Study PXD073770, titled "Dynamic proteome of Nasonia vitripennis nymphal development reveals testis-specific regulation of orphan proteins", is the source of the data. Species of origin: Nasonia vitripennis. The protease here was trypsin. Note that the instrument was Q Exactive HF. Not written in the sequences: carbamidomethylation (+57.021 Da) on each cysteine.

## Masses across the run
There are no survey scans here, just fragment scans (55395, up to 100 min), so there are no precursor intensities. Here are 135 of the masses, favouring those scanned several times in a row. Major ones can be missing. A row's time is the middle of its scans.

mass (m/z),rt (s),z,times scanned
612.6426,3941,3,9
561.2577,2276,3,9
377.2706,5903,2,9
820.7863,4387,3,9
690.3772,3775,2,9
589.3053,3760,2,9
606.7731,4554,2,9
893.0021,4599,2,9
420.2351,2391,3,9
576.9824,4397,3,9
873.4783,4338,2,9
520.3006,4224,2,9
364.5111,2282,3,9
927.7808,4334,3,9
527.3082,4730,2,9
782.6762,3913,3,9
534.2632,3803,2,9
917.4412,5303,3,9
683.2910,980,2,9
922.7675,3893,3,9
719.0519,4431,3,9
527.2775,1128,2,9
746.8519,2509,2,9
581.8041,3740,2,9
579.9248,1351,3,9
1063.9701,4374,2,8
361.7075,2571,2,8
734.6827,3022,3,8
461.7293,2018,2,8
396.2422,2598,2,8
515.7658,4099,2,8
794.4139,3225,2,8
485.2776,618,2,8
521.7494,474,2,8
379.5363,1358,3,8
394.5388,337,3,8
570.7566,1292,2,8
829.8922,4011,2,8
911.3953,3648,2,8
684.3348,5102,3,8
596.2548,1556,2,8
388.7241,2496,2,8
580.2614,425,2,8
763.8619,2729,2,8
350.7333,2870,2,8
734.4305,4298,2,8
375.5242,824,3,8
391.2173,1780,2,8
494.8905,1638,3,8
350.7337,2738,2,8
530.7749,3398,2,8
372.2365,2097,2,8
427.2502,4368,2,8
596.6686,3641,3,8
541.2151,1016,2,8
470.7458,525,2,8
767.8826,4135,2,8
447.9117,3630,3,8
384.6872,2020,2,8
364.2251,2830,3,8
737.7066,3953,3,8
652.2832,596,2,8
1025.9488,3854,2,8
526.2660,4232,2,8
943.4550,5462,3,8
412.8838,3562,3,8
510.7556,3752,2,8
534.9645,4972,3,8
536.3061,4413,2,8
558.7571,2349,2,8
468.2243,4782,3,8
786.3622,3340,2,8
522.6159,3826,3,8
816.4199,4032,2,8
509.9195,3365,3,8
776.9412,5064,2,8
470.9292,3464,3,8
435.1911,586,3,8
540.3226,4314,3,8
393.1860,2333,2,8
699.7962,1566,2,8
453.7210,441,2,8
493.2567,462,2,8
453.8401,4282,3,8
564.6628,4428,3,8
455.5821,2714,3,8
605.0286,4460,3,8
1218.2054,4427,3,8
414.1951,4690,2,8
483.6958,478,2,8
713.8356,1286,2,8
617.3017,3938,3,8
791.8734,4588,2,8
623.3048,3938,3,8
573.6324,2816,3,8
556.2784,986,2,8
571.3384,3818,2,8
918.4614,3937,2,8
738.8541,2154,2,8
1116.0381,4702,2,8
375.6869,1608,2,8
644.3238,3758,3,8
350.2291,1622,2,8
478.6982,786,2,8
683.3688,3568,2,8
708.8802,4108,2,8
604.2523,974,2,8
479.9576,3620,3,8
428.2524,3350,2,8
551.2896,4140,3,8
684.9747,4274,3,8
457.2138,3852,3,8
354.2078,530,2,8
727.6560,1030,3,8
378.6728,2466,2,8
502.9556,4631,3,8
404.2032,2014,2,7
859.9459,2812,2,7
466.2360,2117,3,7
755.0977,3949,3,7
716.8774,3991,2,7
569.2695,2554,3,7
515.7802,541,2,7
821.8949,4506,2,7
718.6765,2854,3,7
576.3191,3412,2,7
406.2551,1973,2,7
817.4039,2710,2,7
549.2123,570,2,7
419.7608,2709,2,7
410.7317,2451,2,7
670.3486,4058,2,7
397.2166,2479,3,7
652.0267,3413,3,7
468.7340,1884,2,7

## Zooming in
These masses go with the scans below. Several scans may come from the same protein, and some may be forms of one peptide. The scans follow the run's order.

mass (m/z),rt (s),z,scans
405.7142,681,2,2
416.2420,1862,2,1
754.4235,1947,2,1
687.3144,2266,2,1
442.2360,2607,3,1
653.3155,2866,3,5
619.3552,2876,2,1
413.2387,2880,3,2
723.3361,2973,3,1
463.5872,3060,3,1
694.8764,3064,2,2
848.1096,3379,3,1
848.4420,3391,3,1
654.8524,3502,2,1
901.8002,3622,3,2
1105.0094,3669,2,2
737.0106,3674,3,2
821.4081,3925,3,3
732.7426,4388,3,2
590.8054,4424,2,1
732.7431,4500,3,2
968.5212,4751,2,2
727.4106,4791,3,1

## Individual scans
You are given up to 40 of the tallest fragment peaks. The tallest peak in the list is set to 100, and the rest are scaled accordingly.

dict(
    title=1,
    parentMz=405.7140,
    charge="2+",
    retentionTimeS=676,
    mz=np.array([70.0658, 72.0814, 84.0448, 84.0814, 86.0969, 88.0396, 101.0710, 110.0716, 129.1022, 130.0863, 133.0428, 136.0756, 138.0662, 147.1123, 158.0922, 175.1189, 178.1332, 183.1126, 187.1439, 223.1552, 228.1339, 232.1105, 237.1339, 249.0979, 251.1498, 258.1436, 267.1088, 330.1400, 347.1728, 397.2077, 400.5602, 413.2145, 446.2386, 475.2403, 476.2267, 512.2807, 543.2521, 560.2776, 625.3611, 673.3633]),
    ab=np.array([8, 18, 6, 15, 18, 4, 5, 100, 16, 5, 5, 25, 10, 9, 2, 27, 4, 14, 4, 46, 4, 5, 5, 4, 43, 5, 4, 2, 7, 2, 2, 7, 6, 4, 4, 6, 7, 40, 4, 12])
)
Proposed peptides:
1. HLNVGDR, near certain
From: Sorbitol dehydrogenase (A0A7M7Q3E8)
Assigned peaks:
Imm-H	110.0716
a_2	223.1552
b_2	251.1498
y_5	560.2776
y_1	175.1189
Imm-V	72.0814
Imm-L/I	86.0969
y_6	673.3633
y_3	347.1728
y_5-NH3	543.2521
y_4	446.2386
Imm-D	88.0396
LN internal	228.1339
y_3-NH3	330.1400
y_1-NH3	158.0922
p-NH3 2+	397.2077

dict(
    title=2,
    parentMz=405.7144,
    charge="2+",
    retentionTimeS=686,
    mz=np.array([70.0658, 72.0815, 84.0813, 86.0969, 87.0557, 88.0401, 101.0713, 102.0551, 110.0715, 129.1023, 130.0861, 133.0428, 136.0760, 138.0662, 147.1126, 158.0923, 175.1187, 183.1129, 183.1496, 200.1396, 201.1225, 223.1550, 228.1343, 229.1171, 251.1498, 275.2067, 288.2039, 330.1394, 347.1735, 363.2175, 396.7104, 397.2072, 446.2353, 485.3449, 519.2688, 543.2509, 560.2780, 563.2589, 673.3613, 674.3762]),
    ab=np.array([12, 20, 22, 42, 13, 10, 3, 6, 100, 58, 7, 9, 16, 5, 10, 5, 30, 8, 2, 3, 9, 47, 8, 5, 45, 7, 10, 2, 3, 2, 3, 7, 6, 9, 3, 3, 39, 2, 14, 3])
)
The same precursor as scan 1 and at about the same time. The peaks in common include scan 1's b_2, y_1, y_4, y_5 and y_6.
Proposed peptides:
1. HLNVGDR, near certain
From: Sorbitol dehydrogenase (A0A7M7Q3E8)
Assigned peaks:
Imm-H	110.0715
a_2	223.1550
b_2	251.1498
Imm-L/I	86.0969
y_5	560.2780
y_1	175.1187
Imm-V	72.0815
y_6	673.3613
Imm-N	87.0557
Imm-D	88.0401
LN internal	228.1343
y_4	446.2353
y_1-NH3	158.0923
y_5-NH3	543.2509
p-H2O 2+	396.7104
LN-CO internal	200.1396
y_3-NH3	330.1394

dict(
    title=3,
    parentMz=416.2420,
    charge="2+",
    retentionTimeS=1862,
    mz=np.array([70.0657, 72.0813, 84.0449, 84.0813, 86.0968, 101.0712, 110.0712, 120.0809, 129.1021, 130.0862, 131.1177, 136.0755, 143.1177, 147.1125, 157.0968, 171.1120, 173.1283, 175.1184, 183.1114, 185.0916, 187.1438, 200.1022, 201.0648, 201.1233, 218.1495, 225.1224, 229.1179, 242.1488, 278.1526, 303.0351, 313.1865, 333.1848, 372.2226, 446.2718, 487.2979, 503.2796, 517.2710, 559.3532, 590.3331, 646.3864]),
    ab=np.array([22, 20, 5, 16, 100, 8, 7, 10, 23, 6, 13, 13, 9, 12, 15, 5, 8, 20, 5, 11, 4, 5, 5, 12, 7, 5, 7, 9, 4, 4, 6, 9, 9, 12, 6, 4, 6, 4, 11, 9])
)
Proposed peptides:
1. LQAIQMK, near certain
From: Short-chain specific acyl-CoA dehydrogenase, mitochondrial (A0A7M6UVL9)
Assigned peaks:
Imm-L/I	86.0968
y_1-H2O	129.1021
Imm-K-NH3	84.0813
y_1	147.1125
y_5	590.3331
b_2	242.1488
Imm-Q	101.0712
b_3	313.1865
y_1-NH3	130.0862
Imm-Q-NH3	84.0449
b_2-NH3	225.1224
y_2	278.1526

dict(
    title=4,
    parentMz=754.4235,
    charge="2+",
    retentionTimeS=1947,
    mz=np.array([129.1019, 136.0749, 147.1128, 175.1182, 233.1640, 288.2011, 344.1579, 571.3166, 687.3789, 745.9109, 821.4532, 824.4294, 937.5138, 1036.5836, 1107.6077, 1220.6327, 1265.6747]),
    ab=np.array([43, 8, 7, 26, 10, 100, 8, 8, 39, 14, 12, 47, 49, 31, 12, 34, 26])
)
Proposed peptides:
1. KNSAAVLHGINDLR, near certain
From: Sorbitol dehydrogenase (A0A7M7Q3E8)
Assigned peaks:
y_2	288.2011
y_8	937.5138
y_7	824.4294
y_6	687.3789
b_12	1220.6327
y_9	1036.5836
y_12	1265.6747
y_1	175.1182
p-NH3 2+	745.9109
b_8	821.4532
y_10	1107.6077
b_6	571.3166

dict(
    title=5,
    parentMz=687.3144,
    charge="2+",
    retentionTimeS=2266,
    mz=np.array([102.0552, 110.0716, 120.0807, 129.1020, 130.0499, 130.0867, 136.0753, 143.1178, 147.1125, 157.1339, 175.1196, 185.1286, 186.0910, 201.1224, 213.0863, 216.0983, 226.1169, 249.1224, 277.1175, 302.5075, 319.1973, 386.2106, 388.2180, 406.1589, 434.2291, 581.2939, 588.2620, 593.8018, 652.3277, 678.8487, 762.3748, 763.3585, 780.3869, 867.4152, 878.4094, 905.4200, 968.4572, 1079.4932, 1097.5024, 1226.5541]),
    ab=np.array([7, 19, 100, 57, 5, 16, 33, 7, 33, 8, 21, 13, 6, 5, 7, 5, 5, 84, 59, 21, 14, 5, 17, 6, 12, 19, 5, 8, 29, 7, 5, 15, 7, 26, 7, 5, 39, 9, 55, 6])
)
Proposed peptides:
1. FEETSQAFDTAK, near certain
From: Sorbitol dehydrogenase (A0A7M7Q3E8)
Assigned peaks:
Imm-F	120.0807
a_2	249.1224
b_2	277.1175
y_1-H2O	129.1020
y_10	1097.5024
y_9	968.4572
y_1	147.1125
y_6	652.3277
y_8	867.4152
y_5	581.2939
y_1-NH3	130.0867
y_7-NH3	763.3585
y_3	319.1973
y_4	434.2291
y_10-H2O	1079.4932
y_7	780.3869
Imm-E	102.0552
y_11	1226.5541
b_3	406.1589
SQ internal	216.0983
y_2-NH3	201.1224
y_7-H2O	762.3748

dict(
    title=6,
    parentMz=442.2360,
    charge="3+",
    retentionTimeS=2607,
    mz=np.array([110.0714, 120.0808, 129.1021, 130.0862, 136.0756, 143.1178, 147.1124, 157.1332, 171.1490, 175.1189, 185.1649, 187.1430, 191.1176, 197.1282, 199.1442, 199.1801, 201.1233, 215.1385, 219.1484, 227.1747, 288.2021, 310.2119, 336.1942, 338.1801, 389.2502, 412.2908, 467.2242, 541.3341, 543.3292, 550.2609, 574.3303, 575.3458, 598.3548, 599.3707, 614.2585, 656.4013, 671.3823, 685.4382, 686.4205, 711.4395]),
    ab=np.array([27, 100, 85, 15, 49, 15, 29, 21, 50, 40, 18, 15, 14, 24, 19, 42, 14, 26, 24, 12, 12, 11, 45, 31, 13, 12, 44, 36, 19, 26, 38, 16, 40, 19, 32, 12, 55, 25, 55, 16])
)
Proposed peptides:
1. KVAIADLM[Oxidation]EYR, near certain
From: Sorbitol dehydrogenase (A0A7M7Q3E8)
Assigned peaks:
Imm-Y	136.0756
y_3	467.2242
y_1	175.1189
b_6	598.3548
y_4	614.2585
y_2	338.1801
y_4-CH4SO	550.2609
b_7	711.4395
b_4	412.2908

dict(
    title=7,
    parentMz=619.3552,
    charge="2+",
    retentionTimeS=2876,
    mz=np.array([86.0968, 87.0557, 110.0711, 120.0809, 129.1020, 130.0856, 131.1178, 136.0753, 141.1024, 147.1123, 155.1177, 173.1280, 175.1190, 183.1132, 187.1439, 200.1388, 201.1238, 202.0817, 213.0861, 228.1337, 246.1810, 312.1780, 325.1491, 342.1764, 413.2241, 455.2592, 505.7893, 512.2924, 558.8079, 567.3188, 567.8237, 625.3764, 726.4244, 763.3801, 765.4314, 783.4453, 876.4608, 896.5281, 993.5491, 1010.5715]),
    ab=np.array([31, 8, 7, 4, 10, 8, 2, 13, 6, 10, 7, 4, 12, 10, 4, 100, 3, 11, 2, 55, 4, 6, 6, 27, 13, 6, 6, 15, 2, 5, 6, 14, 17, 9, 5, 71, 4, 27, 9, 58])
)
Proposed peptides:
1. NINLGTIVTHR, near certain
From: Sorbitol dehydrogenase (A0A7M7Q3E8)
Assigned peaks:
a_2	200.1388
y_7	783.4453
y_9	1010.5715
b_2	228.1337
Imm-L/I	86.0968
y_8	896.5281
b_3	342.1764
y_5	625.3764
y_3	413.2241
y_1	175.1190
VT-H2O internal	183.1132
y_9-NH3	993.5491
a_1	87.0557
Imm-H	110.0711
b_4	455.2592
y_9 2+	505.7893
b_3-NH3	325.1491
y_2	312.1780
y_7-H2O	765.4314
VT-CO internal	173.1280
VT internal	201.1238

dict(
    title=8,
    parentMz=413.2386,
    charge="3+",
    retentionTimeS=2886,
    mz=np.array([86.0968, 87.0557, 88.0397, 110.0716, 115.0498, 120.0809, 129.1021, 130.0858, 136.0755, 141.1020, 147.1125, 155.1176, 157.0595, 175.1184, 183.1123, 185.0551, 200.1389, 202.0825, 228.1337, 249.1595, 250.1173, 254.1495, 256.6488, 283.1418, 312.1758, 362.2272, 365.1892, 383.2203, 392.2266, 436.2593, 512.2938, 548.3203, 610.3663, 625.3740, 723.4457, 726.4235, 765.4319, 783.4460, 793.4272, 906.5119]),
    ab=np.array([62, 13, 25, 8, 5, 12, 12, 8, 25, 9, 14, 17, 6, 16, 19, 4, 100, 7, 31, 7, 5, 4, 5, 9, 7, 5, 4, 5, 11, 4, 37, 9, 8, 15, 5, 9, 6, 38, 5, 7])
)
The same neutral mass as scan 7, in a different charge state and at about the same time. The peaks in common include that scan's b_2, y_1, y_2, y_5 and y_7.
Proposed peptides:
1. NINLGTIVTHR, near certain
From: Sorbitol dehydrogenase (A0A7M7Q3E8)
Assigned peaks:
a_2	200.1389
Imm-L/I	86.0968
y_7	783.4460
y_4	512.2938
b_2	228.1337
y_1	175.1184
y_5	625.3740
a_1	87.0557
y_7 2+	392.2266
Imm-H	110.0716
y_2	312.1758
y_7-H2O	765.4319
y_4 2+	256.6488
y_7-H2O 2+	383.2203

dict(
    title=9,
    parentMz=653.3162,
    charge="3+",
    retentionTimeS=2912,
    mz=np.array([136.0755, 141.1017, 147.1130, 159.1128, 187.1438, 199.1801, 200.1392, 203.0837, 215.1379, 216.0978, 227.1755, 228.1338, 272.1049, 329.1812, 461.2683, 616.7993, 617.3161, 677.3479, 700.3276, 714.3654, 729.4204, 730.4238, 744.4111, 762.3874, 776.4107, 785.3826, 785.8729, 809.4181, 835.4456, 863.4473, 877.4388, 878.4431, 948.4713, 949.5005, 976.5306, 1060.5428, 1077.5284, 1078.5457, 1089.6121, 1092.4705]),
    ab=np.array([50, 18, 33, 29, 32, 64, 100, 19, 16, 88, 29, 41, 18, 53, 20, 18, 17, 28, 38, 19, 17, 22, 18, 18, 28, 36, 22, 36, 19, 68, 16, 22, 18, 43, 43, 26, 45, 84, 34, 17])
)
Proposed peptides:
1. MASVGICGSDVHYLVHGR, toss-up
From: Sorbitol dehydrogenase (A0A7M7Q3E8), if the peptide is right
Assigned peaks:
y_9-NH3	1078.5457
Imm-Y	136.0755
y_12 2+	700.3276
y_14 2+	785.3826
b_2	203.0837
y_6	744.4111
b_3-H2O	272.1049

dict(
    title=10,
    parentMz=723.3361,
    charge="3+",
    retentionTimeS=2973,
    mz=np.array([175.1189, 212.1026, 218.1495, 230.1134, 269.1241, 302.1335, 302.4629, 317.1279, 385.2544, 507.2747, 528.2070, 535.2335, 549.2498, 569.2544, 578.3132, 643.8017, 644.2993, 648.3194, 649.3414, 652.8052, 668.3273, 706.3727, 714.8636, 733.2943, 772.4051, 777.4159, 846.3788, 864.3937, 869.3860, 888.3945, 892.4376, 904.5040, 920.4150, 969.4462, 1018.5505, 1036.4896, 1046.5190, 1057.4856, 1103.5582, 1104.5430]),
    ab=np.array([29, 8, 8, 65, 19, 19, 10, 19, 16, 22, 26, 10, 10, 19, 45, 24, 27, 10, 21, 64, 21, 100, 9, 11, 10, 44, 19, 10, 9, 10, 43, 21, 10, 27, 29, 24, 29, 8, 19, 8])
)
Proposed peptides:
1. VGCFALSEPGNGSDAGAASTTAK, near certain
From: Short-chain specific acyl-CoA dehydrogenase, mitochondrial (A0A7M6UVL9)
Assigned peaks:
y_8	706.3727
AAS internal	230.1134
y_15 2+	652.8052
y_6	578.3132
y_9	777.4159
y_10	892.4376
y_15-NH3 2+	644.2993
PGNGSD internal	528.2070
y_12	1036.4896
y_15-H2O 2+	643.8017
y_5	507.2747
PGN internal	269.1241
b_8-H2O	846.3788
b_3	317.1279
b_8	864.3937
b_5	535.2335
b_6	648.3194
y_2	218.1495
AAS-H2O internal	212.1026

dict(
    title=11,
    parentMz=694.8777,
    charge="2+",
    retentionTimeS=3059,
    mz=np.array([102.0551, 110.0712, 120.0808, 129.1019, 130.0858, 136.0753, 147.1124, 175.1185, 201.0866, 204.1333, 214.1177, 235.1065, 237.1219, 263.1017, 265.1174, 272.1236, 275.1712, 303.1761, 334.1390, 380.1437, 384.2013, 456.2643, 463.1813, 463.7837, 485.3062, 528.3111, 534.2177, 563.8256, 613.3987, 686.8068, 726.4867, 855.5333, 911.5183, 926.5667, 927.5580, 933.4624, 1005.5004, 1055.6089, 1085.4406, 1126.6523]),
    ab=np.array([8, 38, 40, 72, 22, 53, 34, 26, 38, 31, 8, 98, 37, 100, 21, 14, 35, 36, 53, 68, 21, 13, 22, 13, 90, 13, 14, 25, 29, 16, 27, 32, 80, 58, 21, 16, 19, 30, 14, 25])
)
Proposed peptides:
1. DFAEAELKPIAGK, near certain
From: Short-chain specific acyl-CoA dehydrogenase, mitochondrial (A0A7M6UVL9)
Assigned peaks:
b_2	263.1017
a_2	235.1065
y_5	485.3062
y_1-H2O	129.1019
y_9	926.5667
b_3	334.1390
Imm-F	120.0808
AE internal	201.0866
y_3	275.1712
y_1	147.1124
y_8	855.5333
y_2	204.1333
y_10	1055.6089
y_6	613.3987
y_7	726.4867
y_11 2+	563.8256
y_11	1126.6523
b_4	463.1813
y_1-NH3	130.0858
b_5	534.2177
AEA internal	272.1236
y_10 2+	528.3111
y_9 2+	463.7837
Imm-E	102.0551

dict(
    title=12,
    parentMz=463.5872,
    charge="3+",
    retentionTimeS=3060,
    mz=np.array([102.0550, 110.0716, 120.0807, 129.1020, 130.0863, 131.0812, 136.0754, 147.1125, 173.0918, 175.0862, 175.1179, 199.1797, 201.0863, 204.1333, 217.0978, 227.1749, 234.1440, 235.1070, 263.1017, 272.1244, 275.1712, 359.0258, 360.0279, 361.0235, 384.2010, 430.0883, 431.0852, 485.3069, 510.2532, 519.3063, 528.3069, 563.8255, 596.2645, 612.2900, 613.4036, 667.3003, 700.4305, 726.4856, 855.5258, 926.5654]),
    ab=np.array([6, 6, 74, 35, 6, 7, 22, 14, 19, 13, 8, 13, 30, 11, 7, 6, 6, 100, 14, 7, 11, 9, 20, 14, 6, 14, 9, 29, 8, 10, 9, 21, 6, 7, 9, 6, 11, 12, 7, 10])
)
Same neutral mass as scan 11, in a different charge state and at about the same time. The peaks in common include that scan's y_3, y_5, y_6, y_7, y_8, y_9, y_10 2+ and y_11 2+.
Proposed peptides:
1. DFAEAELKPIAGK, near certain
From: Short-chain specific acyl-CoA dehydrogenase, mitochondrial (A0A7M6UVL9)
Assigned peaks:
a_2	235.1070
Imm-F	120.0807
y_1-H2O	129.1020
AE internal	201.0863
y_5	485.3069
y_11 2+	563.8255
AE-CO internal	173.0918
b_2	263.1017
y_1	147.1125
y_7	726.4856
y_2	204.1333
y_3	275.1712
y_9	926.5654
y_10-H2O 2+	519.3063
y_10 2+	528.3069
y_6	613.4036
y_8	855.5258
AEA internal	272.1244
y_1-NH3	130.0863
Imm-E	102.0550

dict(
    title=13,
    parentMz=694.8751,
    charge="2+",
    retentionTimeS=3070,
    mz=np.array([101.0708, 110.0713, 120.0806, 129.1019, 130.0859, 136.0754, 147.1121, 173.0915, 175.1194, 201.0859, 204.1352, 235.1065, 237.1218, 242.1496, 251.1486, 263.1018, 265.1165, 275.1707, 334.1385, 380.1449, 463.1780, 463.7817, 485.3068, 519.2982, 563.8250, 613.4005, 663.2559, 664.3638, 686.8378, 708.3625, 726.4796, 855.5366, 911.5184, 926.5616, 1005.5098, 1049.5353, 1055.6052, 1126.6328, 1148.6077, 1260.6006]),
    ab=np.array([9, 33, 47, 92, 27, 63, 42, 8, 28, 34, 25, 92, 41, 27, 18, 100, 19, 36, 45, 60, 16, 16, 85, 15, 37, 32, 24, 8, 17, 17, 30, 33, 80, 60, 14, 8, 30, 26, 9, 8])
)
The same neutral mass as scan 12, in a different charge state and at about the same time. The peaks in common include scan 12's y_2, y_3, y_5, y_6, y_7, y_8, y_9 and y_11 2+.
Proposed peptides:
1. DFAEAELKPIAGK, near certain
From: Short-chain specific acyl-CoA dehydrogenase, mitochondrial (A0A7M6UVL9)
Assigned peaks:
b_2	263.1018
a_2	235.1065
y_1-H2O	129.1019
y_5	485.3068
y_9	926.5616
Imm-F	120.0806
b_3	334.1385
y_1	147.1121
y_11 2+	563.8250
y_3	275.1707
AE internal	201.0859
y_8	855.5366
y_6	613.4005
y_10	1055.6052
y_7	726.4796
IAG internal	242.1496
y_1-NH3	130.0859
y_11	1126.6328
y_2	204.1352
b_6	663.2559
b_4	463.1780
y_9 2+	463.7817
y_10-H2O 2+	519.2982
AE-CO internal	173.0915

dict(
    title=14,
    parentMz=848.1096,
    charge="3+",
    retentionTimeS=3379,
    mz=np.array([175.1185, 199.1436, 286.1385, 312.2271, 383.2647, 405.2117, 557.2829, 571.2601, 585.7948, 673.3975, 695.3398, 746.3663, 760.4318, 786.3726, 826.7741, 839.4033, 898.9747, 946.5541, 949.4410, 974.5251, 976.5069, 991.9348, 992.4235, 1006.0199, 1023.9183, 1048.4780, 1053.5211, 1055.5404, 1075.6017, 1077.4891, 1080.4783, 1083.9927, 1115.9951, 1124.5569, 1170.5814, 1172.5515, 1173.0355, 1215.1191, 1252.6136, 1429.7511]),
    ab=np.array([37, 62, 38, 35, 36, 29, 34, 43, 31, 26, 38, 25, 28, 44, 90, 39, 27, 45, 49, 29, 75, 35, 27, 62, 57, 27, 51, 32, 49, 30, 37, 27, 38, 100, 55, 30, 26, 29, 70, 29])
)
Proposed peptides:
1. IGDFVVDRPM[Oxidation]IIGHESSGTVIQR, near certain
From: Sorbitol dehydrogenase (A0A7M7Q3E8)
Assigned peaks:
p-CH4SO 3+	826.7741
y_9	976.5069
y_18 2+	1006.0199
y_11	1170.5814
b_3	286.1385
y_1	175.1185
y_10 2+	557.2829
y_19 2+	1055.5404
y_11 2+	585.7948
b_13	1429.7511
y_22 2+	1215.1191
y_7	760.4318
y_16 2+	898.9747
y_6	673.3975
b_7	746.3663

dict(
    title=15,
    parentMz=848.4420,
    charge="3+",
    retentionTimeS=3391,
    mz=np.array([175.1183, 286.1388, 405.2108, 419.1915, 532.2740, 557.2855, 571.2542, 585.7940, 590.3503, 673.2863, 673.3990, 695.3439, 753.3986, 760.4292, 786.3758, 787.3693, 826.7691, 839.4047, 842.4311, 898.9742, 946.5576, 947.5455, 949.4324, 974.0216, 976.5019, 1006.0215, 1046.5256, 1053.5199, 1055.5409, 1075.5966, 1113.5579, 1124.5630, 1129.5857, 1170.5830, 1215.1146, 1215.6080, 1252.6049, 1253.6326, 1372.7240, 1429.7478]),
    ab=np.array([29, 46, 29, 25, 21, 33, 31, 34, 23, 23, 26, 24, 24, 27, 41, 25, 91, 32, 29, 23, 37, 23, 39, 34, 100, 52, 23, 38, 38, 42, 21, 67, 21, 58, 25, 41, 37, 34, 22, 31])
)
Proposed peptides:
1. IGDFVVDRPM[Oxidation]IIGHESSGTVIQR via the M+1 peak, near certain
From: Sorbitol dehydrogenase (A0A7M7Q3E8)
Assigned peaks:
y_9	976.5019
p-CH4SO 3+	826.7691
y_11	1170.5830
y_18 2+	1006.0215
b_3	286.1388
y_22 2+ isotope	1215.6080
y_11 2+	585.7940
y_18-CH4SO 2+	974.0216
y_10 2+	557.2855
b_13	1429.7478
y_1	175.1183
p-NH3 3+	842.4311
y_7	760.4292
y_6	673.3990
GDFV internal	419.1915
y_22 2+	1215.1146
y_16 2+	898.9742
b_12	1372.7240
b_5	532.2740
y_10	1113.5579

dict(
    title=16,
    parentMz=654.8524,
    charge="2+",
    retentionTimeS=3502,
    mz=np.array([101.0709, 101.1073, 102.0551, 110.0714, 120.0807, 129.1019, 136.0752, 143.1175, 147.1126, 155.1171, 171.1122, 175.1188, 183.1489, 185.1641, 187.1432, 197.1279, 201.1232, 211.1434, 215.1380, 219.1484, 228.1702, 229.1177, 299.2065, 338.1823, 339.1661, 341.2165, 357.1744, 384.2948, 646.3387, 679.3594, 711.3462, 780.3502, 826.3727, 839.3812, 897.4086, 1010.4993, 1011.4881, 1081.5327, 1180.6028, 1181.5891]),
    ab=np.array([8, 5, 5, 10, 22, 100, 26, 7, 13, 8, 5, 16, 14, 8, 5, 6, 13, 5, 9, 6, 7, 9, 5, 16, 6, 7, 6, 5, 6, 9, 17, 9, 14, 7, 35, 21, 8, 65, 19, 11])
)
Proposed peptides:
1. KVAIADLMEYR, near certain
From: Sorbitol dehydrogenase (A0A7M7Q3E8)
Assigned peaks:
y_9	1081.5327
y_7	897.4086
Imm-Y	136.0752
y_8	1010.4993
y_10	1180.6028
y_5	711.3462
y_1	175.1188
y_2	338.1823
y_6	826.3727
DL-CO internal	201.1232
DL internal	229.1177
VA-CO internal	143.1175
b_2	228.1702
p-NH3 2+	646.3387
Imm-E	102.0551
a_1	101.1073
VA internal	171.1122
b_3	299.2065
b_2-NH3	211.1434

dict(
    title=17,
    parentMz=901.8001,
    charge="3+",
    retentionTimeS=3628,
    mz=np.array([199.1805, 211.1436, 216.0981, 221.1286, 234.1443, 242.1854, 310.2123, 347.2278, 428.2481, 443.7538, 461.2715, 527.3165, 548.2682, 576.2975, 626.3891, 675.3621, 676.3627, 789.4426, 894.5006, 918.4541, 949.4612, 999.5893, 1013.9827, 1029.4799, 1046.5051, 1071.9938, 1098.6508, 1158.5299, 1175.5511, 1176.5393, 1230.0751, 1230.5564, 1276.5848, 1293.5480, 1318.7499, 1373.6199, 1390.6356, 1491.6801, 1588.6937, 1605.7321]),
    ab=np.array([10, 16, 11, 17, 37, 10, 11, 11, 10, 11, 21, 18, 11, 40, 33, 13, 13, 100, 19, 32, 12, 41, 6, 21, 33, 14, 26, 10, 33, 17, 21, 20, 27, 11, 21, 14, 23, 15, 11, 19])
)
Proposed peptides:
1. LKADVVYPIVNTNTEQENVDNISK, near certain
From: Sorbitol dehydrogenase (A0A7M7Q3E8)
Assigned peaks:
b_7	789.4426
b_9	999.5893
y_5	576.2975
y_2	234.1443
y_9	1046.5051
b_6	626.3891
y_10	1175.5511
y_8	918.4541
y_11	1276.5848
b_10	1098.6508
y_12	1390.6356
y_4	461.2715
y_9-NH3	1029.4799
y_14	1605.7321
b_5	527.3165
PI internal	211.1436
y_13	1491.6801
y_12-NH3	1373.6199
y_6	675.3621
y_17-NH3 2+	949.4612
y_14-NH3	1588.6937
PIV internal	310.2123
NT internal	216.0981
y_3	347.2278
b_8 2+	443.7538
b_4	428.2481
y_10-NH3	1158.5299
b_2	242.1854

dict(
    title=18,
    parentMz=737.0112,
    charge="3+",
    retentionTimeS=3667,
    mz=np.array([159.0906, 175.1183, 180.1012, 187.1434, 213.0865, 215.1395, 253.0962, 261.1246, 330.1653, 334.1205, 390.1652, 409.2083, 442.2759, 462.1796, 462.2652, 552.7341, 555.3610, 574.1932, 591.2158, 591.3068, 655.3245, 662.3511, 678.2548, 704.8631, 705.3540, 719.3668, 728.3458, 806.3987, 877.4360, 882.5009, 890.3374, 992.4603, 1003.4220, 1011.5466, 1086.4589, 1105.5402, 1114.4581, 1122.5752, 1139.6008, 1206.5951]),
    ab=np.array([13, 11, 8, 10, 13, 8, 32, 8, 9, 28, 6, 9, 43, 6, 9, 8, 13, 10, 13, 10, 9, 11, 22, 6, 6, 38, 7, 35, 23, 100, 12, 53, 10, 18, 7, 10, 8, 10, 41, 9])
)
Proposed peptides:
1. LM[Oxidation]ECQPDITIDASGAESSIR, near certain
From: Sorbitol dehydrogenase (A0A7M7Q3E8)
Assigned peaks:
y_10	992.4603
y_7	719.3668
y_8	806.3987
y_9	877.4360
b_5	678.2548
b_7	890.3374
y_6	662.3511
y_1	175.1183
y_11	1105.5402
y_5	591.3068
b_8	1003.4220
DIT internal	330.1653
y_12	1206.5951
PDITID internal	655.3245
y_4	462.2652
b_2	261.1246
b_9-H2O	1086.4589
b_3	390.1652
Looks chimeric with: WM[Oxidation]QEPTEIPGLR (2+, m/z 736.86): b_2 334.1205, y_4 442.2759, b_3 462.1796, y_5 555.3610, y_8 882.5009, y_9 1011.5466, y_10 1139.6008

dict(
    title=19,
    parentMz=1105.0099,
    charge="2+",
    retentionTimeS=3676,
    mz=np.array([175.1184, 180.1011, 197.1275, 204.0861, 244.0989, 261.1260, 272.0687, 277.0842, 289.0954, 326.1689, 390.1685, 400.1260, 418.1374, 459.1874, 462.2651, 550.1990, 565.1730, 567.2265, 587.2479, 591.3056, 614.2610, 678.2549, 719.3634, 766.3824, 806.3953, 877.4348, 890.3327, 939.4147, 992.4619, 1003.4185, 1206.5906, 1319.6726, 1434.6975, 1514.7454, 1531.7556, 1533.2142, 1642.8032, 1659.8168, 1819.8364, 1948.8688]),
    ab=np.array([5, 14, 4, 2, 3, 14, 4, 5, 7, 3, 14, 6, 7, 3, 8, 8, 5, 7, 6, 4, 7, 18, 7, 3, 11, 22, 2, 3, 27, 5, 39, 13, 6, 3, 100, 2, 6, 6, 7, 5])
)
Same neutral mass as scan 18, at another charge and at about the same time. Shared peaks include scan 18's y_1, y_4, y_5, y_7, y_8, y_9, y_10 and y_12.
Proposed peptides:
1. LM[Oxidation]ECQPDITIDASGAESSIR, near certain
From: Sorbitol dehydrogenase (A0A7M7Q3E8)
Assigned peaks:
y_15	1531.7556
y_12	1206.5906
y_10	992.4619
y_9	877.4348
b_5	678.2549
b_2	261.1260
b_3	390.1685
y_13	1319.6726
y_8	806.3953
b_4	550.1990
y_4	462.2651
CQ internal	289.0954
ECQ internal	418.1374
b_5-CH4SO	614.2610
y_17	1819.8364
y_7	719.3634
y_16	1659.8168
y_16-NH3	1642.8032
ECQ-H2O internal	400.1260
y_14	1434.6975
y_1	175.1184
y_18	1948.8688
b_8	1003.4185
M[Oxidation]E internal	277.0842
M[Oxidation]ECQ internal	565.1730
y_5	591.3056
b_2-CH4SO	197.1275
y_15-NH3	1514.7454
b_3-CH4SO	326.1689
y_15 2+	766.3824
b_8-CH4SO	939.4147
b_7	890.3327

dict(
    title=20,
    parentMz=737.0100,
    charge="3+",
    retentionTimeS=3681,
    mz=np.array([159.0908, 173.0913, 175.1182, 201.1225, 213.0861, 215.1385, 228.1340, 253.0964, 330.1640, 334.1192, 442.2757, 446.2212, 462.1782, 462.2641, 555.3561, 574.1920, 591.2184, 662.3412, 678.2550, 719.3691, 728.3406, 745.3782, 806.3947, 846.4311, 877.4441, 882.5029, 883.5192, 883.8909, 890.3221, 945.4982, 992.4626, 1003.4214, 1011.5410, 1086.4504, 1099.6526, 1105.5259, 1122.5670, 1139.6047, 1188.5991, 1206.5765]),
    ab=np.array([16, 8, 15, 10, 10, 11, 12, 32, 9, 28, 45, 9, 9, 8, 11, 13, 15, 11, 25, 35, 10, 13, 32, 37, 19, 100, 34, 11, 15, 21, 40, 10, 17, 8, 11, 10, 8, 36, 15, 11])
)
The same neutral mass as scan 19, at another charge and at about the same time. The peaks in common include scan 19's b_8, y_1, y_4, y_7, y_8, y_9, y_10 and y_12.
Proposed peptides:
1. LM[Oxidation]ECQPDITIDASGAESSIR, near certain
From: Sorbitol dehydrogenase (A0A7M7Q3E8)
Assigned peaks:
y_10	992.4626
y_7	719.3691
y_8	806.3947
b_5	678.2550
y_9	877.4441
y_1	175.1182
y_12-H2O	1188.5991
b_7	890.3221
y_6	662.3412
y_12	1206.5765
y_11	1105.5259
b_8	1003.4214
DIT internal	330.1640
b_9-H2O	1086.4504
y_4	462.2641
Looks chimeric with: WM[Oxidation]QEPTEIPGLR (2+, m/z 736.86): b_2 334.1192, y_4 442.2757, b_3 462.1782, y_5 555.3561, b_4 591.2184, y_8 882.5029, y_9 1011.5410, y_10 1139.6047

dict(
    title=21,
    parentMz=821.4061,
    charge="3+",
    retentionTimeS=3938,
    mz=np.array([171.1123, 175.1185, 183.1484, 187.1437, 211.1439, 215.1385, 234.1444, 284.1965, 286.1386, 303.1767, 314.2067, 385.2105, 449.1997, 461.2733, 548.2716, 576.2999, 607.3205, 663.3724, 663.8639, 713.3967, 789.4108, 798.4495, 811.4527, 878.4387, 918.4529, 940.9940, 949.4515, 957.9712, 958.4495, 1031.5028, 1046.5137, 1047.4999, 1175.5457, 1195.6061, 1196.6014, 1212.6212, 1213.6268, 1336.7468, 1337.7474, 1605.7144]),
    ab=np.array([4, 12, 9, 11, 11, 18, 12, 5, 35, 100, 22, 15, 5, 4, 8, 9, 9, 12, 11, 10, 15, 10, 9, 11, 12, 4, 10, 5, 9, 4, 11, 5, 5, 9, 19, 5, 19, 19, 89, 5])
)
Against scan 17, this peptide measures about 241.18 Da lighter. Recurring here: scan 17's y_2, y_4, y_5, y_8, y_9, y_10 and y_14. Moved by the same mass: that scan's b_5 to 286.1386 (b_3 here), b_6 to 385.2105 (b_4 here), b_7 to 548.2716 (b_5 here).
Proposed peptides:
1. ADVVYPIVNTNTEQENVDNISK, near certain
From: Sorbitol dehydrogenase (A0A7M7Q3E8)
Assigned peaks:
b_3	286.1386
b_4	385.2105
y_7	789.4108
y_8	918.4529
y_2	234.1444
y_9	1046.5137
y_17-NH3 2+	949.4515
y_5	576.2999
b_5	548.2716
y_17 2+	957.9712
y_10	1175.5457
y_14	1605.7144
y_4	461.2733

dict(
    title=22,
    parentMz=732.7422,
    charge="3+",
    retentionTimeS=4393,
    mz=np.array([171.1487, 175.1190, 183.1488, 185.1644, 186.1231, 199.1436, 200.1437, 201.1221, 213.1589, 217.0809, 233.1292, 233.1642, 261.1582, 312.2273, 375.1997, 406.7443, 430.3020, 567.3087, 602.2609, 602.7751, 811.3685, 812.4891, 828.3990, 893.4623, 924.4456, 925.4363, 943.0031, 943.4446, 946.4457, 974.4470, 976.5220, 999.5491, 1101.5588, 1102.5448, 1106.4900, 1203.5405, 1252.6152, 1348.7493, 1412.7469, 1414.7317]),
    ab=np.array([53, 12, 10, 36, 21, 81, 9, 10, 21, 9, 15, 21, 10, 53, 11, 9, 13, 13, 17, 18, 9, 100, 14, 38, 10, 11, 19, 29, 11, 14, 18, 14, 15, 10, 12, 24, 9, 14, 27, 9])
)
Proposed peptides:
1. VVLVGMGKPEM[Oxidation]NIPLGDALVK, very likely
From: Sorbitol dehydrogenase (A0A7M7Q3E8)
Assigned peaks:
y_8	812.4891
b_2	199.1436
b_3	312.2273
a_2	171.1487
y_17 2+	893.4623
VL-CO internal	185.1644
y_13	1412.7469
GK internal	186.1231
VL internal	213.1589
y_18 2+	943.0031
y_19 2+	999.5491
y_13-CH4SO	1348.7493
y_4	430.3020
y_8 2+	406.7443

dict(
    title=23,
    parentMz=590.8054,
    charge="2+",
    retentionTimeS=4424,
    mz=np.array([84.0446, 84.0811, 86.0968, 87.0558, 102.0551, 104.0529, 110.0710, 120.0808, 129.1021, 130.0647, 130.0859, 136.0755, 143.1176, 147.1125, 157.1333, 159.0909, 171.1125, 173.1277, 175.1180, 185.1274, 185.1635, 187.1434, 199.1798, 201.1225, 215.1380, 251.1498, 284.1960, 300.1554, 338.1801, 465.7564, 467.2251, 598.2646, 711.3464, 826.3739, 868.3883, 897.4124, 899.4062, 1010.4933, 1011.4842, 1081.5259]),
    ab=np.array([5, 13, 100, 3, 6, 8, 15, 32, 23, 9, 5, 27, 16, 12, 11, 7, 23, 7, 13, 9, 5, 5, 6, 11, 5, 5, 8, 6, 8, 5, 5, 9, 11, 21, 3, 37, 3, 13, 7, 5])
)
Relative to scan 16, the neutral mass is about 128.09 Da lighter. The peaks in common include that scan's y_1, y_2, y_5, y_6, y_7, y_8 and y_9. Moved by the same mass: that scan's b_3 to 171.1125 (b_2 here).
Proposed peptides:
1. VAIADLMEYR, near certain
From: Sorbitol dehydrogenase (A0A7M7Q3E8)
Assigned peaks:
Imm-L/I	86.0968
y_7	897.4124
Imm-Y	136.0755
b_2	171.1125
y_6	826.3739
a_2	143.1176
y_8	1010.4933
y_1	175.1180
AI-CO internal	157.1333
y_5	711.3464
y_4	598.2646
AI internal	185.1274
b_3	284.1960
Imm-M	104.0529
y_2	338.1801
Imm-E	102.0551
IAD internal	300.1554
Imm-E-H2O	84.0446
y_9	1081.5259
y_3	467.2251

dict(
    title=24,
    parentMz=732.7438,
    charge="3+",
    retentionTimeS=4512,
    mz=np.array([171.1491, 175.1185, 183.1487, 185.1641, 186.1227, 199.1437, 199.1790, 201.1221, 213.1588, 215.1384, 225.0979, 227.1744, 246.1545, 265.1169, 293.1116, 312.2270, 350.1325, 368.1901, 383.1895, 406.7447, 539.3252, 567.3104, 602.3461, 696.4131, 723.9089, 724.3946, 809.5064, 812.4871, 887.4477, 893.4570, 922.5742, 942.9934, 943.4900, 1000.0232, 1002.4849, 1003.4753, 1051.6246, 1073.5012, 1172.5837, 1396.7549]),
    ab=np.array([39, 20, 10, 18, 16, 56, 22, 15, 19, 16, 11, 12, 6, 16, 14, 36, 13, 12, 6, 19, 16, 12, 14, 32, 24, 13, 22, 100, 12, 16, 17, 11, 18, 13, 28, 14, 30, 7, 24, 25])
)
The same precursor as scan 22, but 2 min later. A modification may sit on another residue here, which would move the fragments between the two sites. Recurring here: that scan's b_2, b_3, y_8, y_8 2+, y_17 2+ and y_18 2+.
Proposed peptides:
1. VVLVGM[Oxidation]GKPEMNIPLGDALVK, likely
2. VVLVGMGKPEM[Oxidation]NIPLGDALVK, long shot
From: Sorbitol dehydrogenase (A0A7M7Q3E8)
Assigned peaks (first sequence):
y_8	812.4871
b_2	199.1437
a_2	171.1491
b_3	312.2270
y_13	1396.7549
y_8 2+	406.7447
y_18 2+ isotope	943.4900
y_17 2+	893.4570
y_6	602.3461
PLGDAL internal	567.3104
y_18 2+	942.9934
PLGD internal	383.1895

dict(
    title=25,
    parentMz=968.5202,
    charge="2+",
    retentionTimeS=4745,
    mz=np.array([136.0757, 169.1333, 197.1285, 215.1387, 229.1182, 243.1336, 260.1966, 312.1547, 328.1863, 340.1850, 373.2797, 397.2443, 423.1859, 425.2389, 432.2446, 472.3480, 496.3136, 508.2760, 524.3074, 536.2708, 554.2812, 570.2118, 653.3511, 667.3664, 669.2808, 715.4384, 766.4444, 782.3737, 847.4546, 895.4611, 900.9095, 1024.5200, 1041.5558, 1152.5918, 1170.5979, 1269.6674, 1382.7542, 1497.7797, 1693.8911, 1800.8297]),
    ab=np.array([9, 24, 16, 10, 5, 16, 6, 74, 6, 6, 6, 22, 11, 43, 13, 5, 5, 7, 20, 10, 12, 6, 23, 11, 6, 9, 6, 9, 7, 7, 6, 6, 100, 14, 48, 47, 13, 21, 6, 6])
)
Proposed peptides:
1. IEPVDIVEPNDNEVLLK, near certain
From: Sorbitol dehydrogenase (A0A7M7Q3E8)
Assigned peaks:
y_9	1041.5558
PVD internal	312.1547
y_10	1170.5979
y_11	1269.6674
PVDI internal	425.2389
PV-CO internal	169.1333
PVDIVE internal	653.3511
y_13	1497.7797
PVDIV internal	524.3074
b_2	243.1336
PV internal	197.1285
y_10-H2O	1152.5918
y_12	1382.7542
b_5	554.2812
b_6	667.3664
a_2	215.1387
b_5-H2O	536.2708
y_6	715.4384
y_15 2+	847.4546
y_2	260.1966
y_15	1693.8911
y_3	373.2797
PNDNE internal	570.2118
y_9-NH3	1024.5200
b_3	340.1850
PNDNEV internal	669.2808
VDI internal	328.1863
DI internal	229.1182
y_4	472.3480

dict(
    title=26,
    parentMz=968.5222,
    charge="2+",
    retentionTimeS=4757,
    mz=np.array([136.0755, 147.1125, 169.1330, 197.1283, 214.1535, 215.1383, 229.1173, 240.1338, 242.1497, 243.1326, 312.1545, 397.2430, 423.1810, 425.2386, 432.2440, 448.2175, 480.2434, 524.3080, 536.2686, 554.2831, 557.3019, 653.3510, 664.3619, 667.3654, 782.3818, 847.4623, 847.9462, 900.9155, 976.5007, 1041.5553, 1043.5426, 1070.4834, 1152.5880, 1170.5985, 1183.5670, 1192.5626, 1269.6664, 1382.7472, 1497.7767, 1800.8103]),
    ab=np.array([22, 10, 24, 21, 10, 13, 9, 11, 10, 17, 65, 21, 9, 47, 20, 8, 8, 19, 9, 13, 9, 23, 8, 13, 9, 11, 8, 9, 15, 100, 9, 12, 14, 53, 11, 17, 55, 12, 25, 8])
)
The same precursor as scan 25 and at about the same time. Recurring here: scan 25's b_2, b_5, b_6, y_9, y_10, y_11, y_12 and y_13.
Proposed peptides:
1. IEPVDIVEPNDNEVLLK, very likely
From: Sorbitol dehydrogenase (A0A7M7Q3E8)
Assigned peaks:
y_9	1041.5553
PVD internal	312.1545
y_11	1269.6664
y_10	1170.5985
PVDI internal	425.2386
y_13	1497.7767
PV-CO internal	169.1330
PVDIVE internal	653.3510
PV internal	197.1283
PVDIV internal	524.3080
b_2	243.1326
y_10-H2O	1152.5880
b_5	554.2831
a_2	215.1383
b_6	667.3654
y_12	1382.7472
y_1	147.1125
DI internal	229.1173
b_5-H2O	536.2686

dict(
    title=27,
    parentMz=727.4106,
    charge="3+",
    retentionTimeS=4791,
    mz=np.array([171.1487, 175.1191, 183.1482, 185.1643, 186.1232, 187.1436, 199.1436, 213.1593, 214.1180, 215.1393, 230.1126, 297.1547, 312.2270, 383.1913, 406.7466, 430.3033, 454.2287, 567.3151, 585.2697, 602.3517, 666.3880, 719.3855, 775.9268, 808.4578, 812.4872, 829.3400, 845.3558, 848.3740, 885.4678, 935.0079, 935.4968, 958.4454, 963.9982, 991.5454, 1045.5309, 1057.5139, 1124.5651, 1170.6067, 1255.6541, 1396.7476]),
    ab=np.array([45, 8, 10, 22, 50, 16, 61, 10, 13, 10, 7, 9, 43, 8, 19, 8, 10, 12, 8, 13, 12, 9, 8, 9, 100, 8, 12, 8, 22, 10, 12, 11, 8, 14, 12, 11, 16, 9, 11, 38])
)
Relative to scan 22, the neutral mass is about 15.99 Da lighter. The peaks in common include that scan's b_2, b_3, y_4, y_8 and y_8 2+. Moved by the same mass, divided by the ion's charge: scan 22's y_13 to 1396.7476, y_17 2+ to 885.4678, y_18 2+ to 935.0079, y_19 2+ to 991.5454.
Proposed peptides:
1. VVLVGMGKPEMNIPLGDALVK, very likely
From: Sorbitol dehydrogenase (A0A7M7Q3E8)
Assigned peaks:
y_8	812.4872
b_2	199.1436
GK internal	186.1232
a_2	171.1487
b_3	312.2270
y_13	1396.7476
y_17 2+	885.4678
VL-CO internal	185.1643
y_8 2+	406.7466
y_19 2+	991.5454
y_6	602.3517
PLGDAL internal	567.3151
b_12	1255.6541
VL internal	213.1593
y_18 2+	935.0079
PLGDA internal	454.2287
y_4	430.3033
PLGD internal	383.1913
PEMNI internal	585.2697

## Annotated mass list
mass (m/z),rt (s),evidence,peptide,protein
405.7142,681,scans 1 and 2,HLNVGDR,Sorbitol dehydrogenase (A0A7M7Q3E8)
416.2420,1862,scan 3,LQAIQMK,"Short-chain specific acyl-CoA dehydrogenase, mitochondrial (A0A7M6UVL9)"
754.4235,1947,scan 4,KNSAAVLHGINDLR,Sorbitol dehydrogenase (A0A7M7Q3E8)
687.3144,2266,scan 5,FEETSQAFDTAK,Sorbitol dehydrogenase (A0A7M7Q3E8)
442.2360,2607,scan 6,KVAIADLM[Oxidation]EYR,Sorbitol dehydrogenase (A0A7M7Q3E8)
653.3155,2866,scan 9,MASVGICGSDVHYLVHGR (uncertain),"Sorbitol dehydrogenase (A0A7M7Q3E8), if the peptide is right"
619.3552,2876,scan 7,NINLGTIVTHR,Sorbitol dehydrogenase (A0A7M7Q3E8)
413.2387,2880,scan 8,NINLGTIVTHR,Sorbitol dehydrogenase (A0A7M7Q3E8)
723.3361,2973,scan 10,VGCFALSEPGNGSDAGAASTTAK,"Short-chain specific acyl-CoA dehydrogenase, mitochondrial (A0A7M6UVL9)"
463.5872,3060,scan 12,DFAEAELKPIAGK,"Short-chain specific acyl-CoA dehydrogenase, mitochondrial (A0A7M6UVL9)"
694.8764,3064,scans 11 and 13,DFAEAELKPIAGK,"Short-chain specific acyl-CoA dehydrogenase, mitochondrial (A0A7M6UVL9)"
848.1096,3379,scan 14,IGDFVVDRPM[Oxidation]IIGHESSGTVIQR,Sorbitol dehydrogenase (A0A7M7Q3E8)
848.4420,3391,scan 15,IGDFVVDRPM[Oxidation]IIGHESSGTVIQR via the M+1 peak,Sorbitol dehydrogenase (A0A7M7Q3E8)
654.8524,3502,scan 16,KVAIADLMEYR,Sorbitol dehydrogenase (A0A7M7Q3E8)
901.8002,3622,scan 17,LKADVVYPIVNTNTEQENVDNISK,Sorbitol dehydrogenase (A0A7M7Q3E8)
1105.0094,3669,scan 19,LM[Oxidation]ECQPDITIDASGAESSIR,Sorbitol dehydrogenase (A0A7M7Q3E8)
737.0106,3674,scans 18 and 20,LM[Oxidation]ECQPDITIDASGAESSIR,Sorbitol dehydrogenase (A0A7M7Q3E8)
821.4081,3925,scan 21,ADVVYPIVNTNTEQENVDNISK,Sorbitol dehydrogenase (A0A7M7Q3E8)
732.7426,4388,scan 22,VVLVGMGKPEM[Oxidation]NIPLGDALVK,Sorbitol dehydrogenase (A0A7M7Q3E8)
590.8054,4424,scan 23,VAIADLMEYR,Sorbitol dehydrogenase (A0A7M7Q3E8)
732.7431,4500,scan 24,VVLVGM[Oxidation]GKPEMNIPLGDALVK (site uncertain),Sorbitol dehydrogenase (A0A7M7Q3E8)
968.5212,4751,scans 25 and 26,IEPVDIVEPNDNEVLLK,Sorbitol dehydrogenase (A0A7M7Q3E8)
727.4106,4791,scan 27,VVLVGMGKPEMNIPLGDALVK,Sorbitol dehydrogenase (A0A7M7Q3E8)

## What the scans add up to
- Scans 1, 2, 4, 5, 6, 7, 8, 14, 15, 16, 17, 18, 19, 20, 21, 22, 23, 24, 25, 26 and 27: 12 peptides of Sorbitol dehydrogenase (A0A7M7Q3E8). These scans cover residues 4-34, 53-75, 81-87, 195-205, 212-255, 267-287, 312-322 and 325-336 of its 350 residues. Scan 9 may belong here too.
- Scans 3, 10, 11, 12 and 13: 3 peptides of Short-chain specific acyl-CoA dehydrogenase, mitochondrial (A0A7M6UVL9). These scans cover residues 36-48, 138-160 and 297-303 of its 402 residues.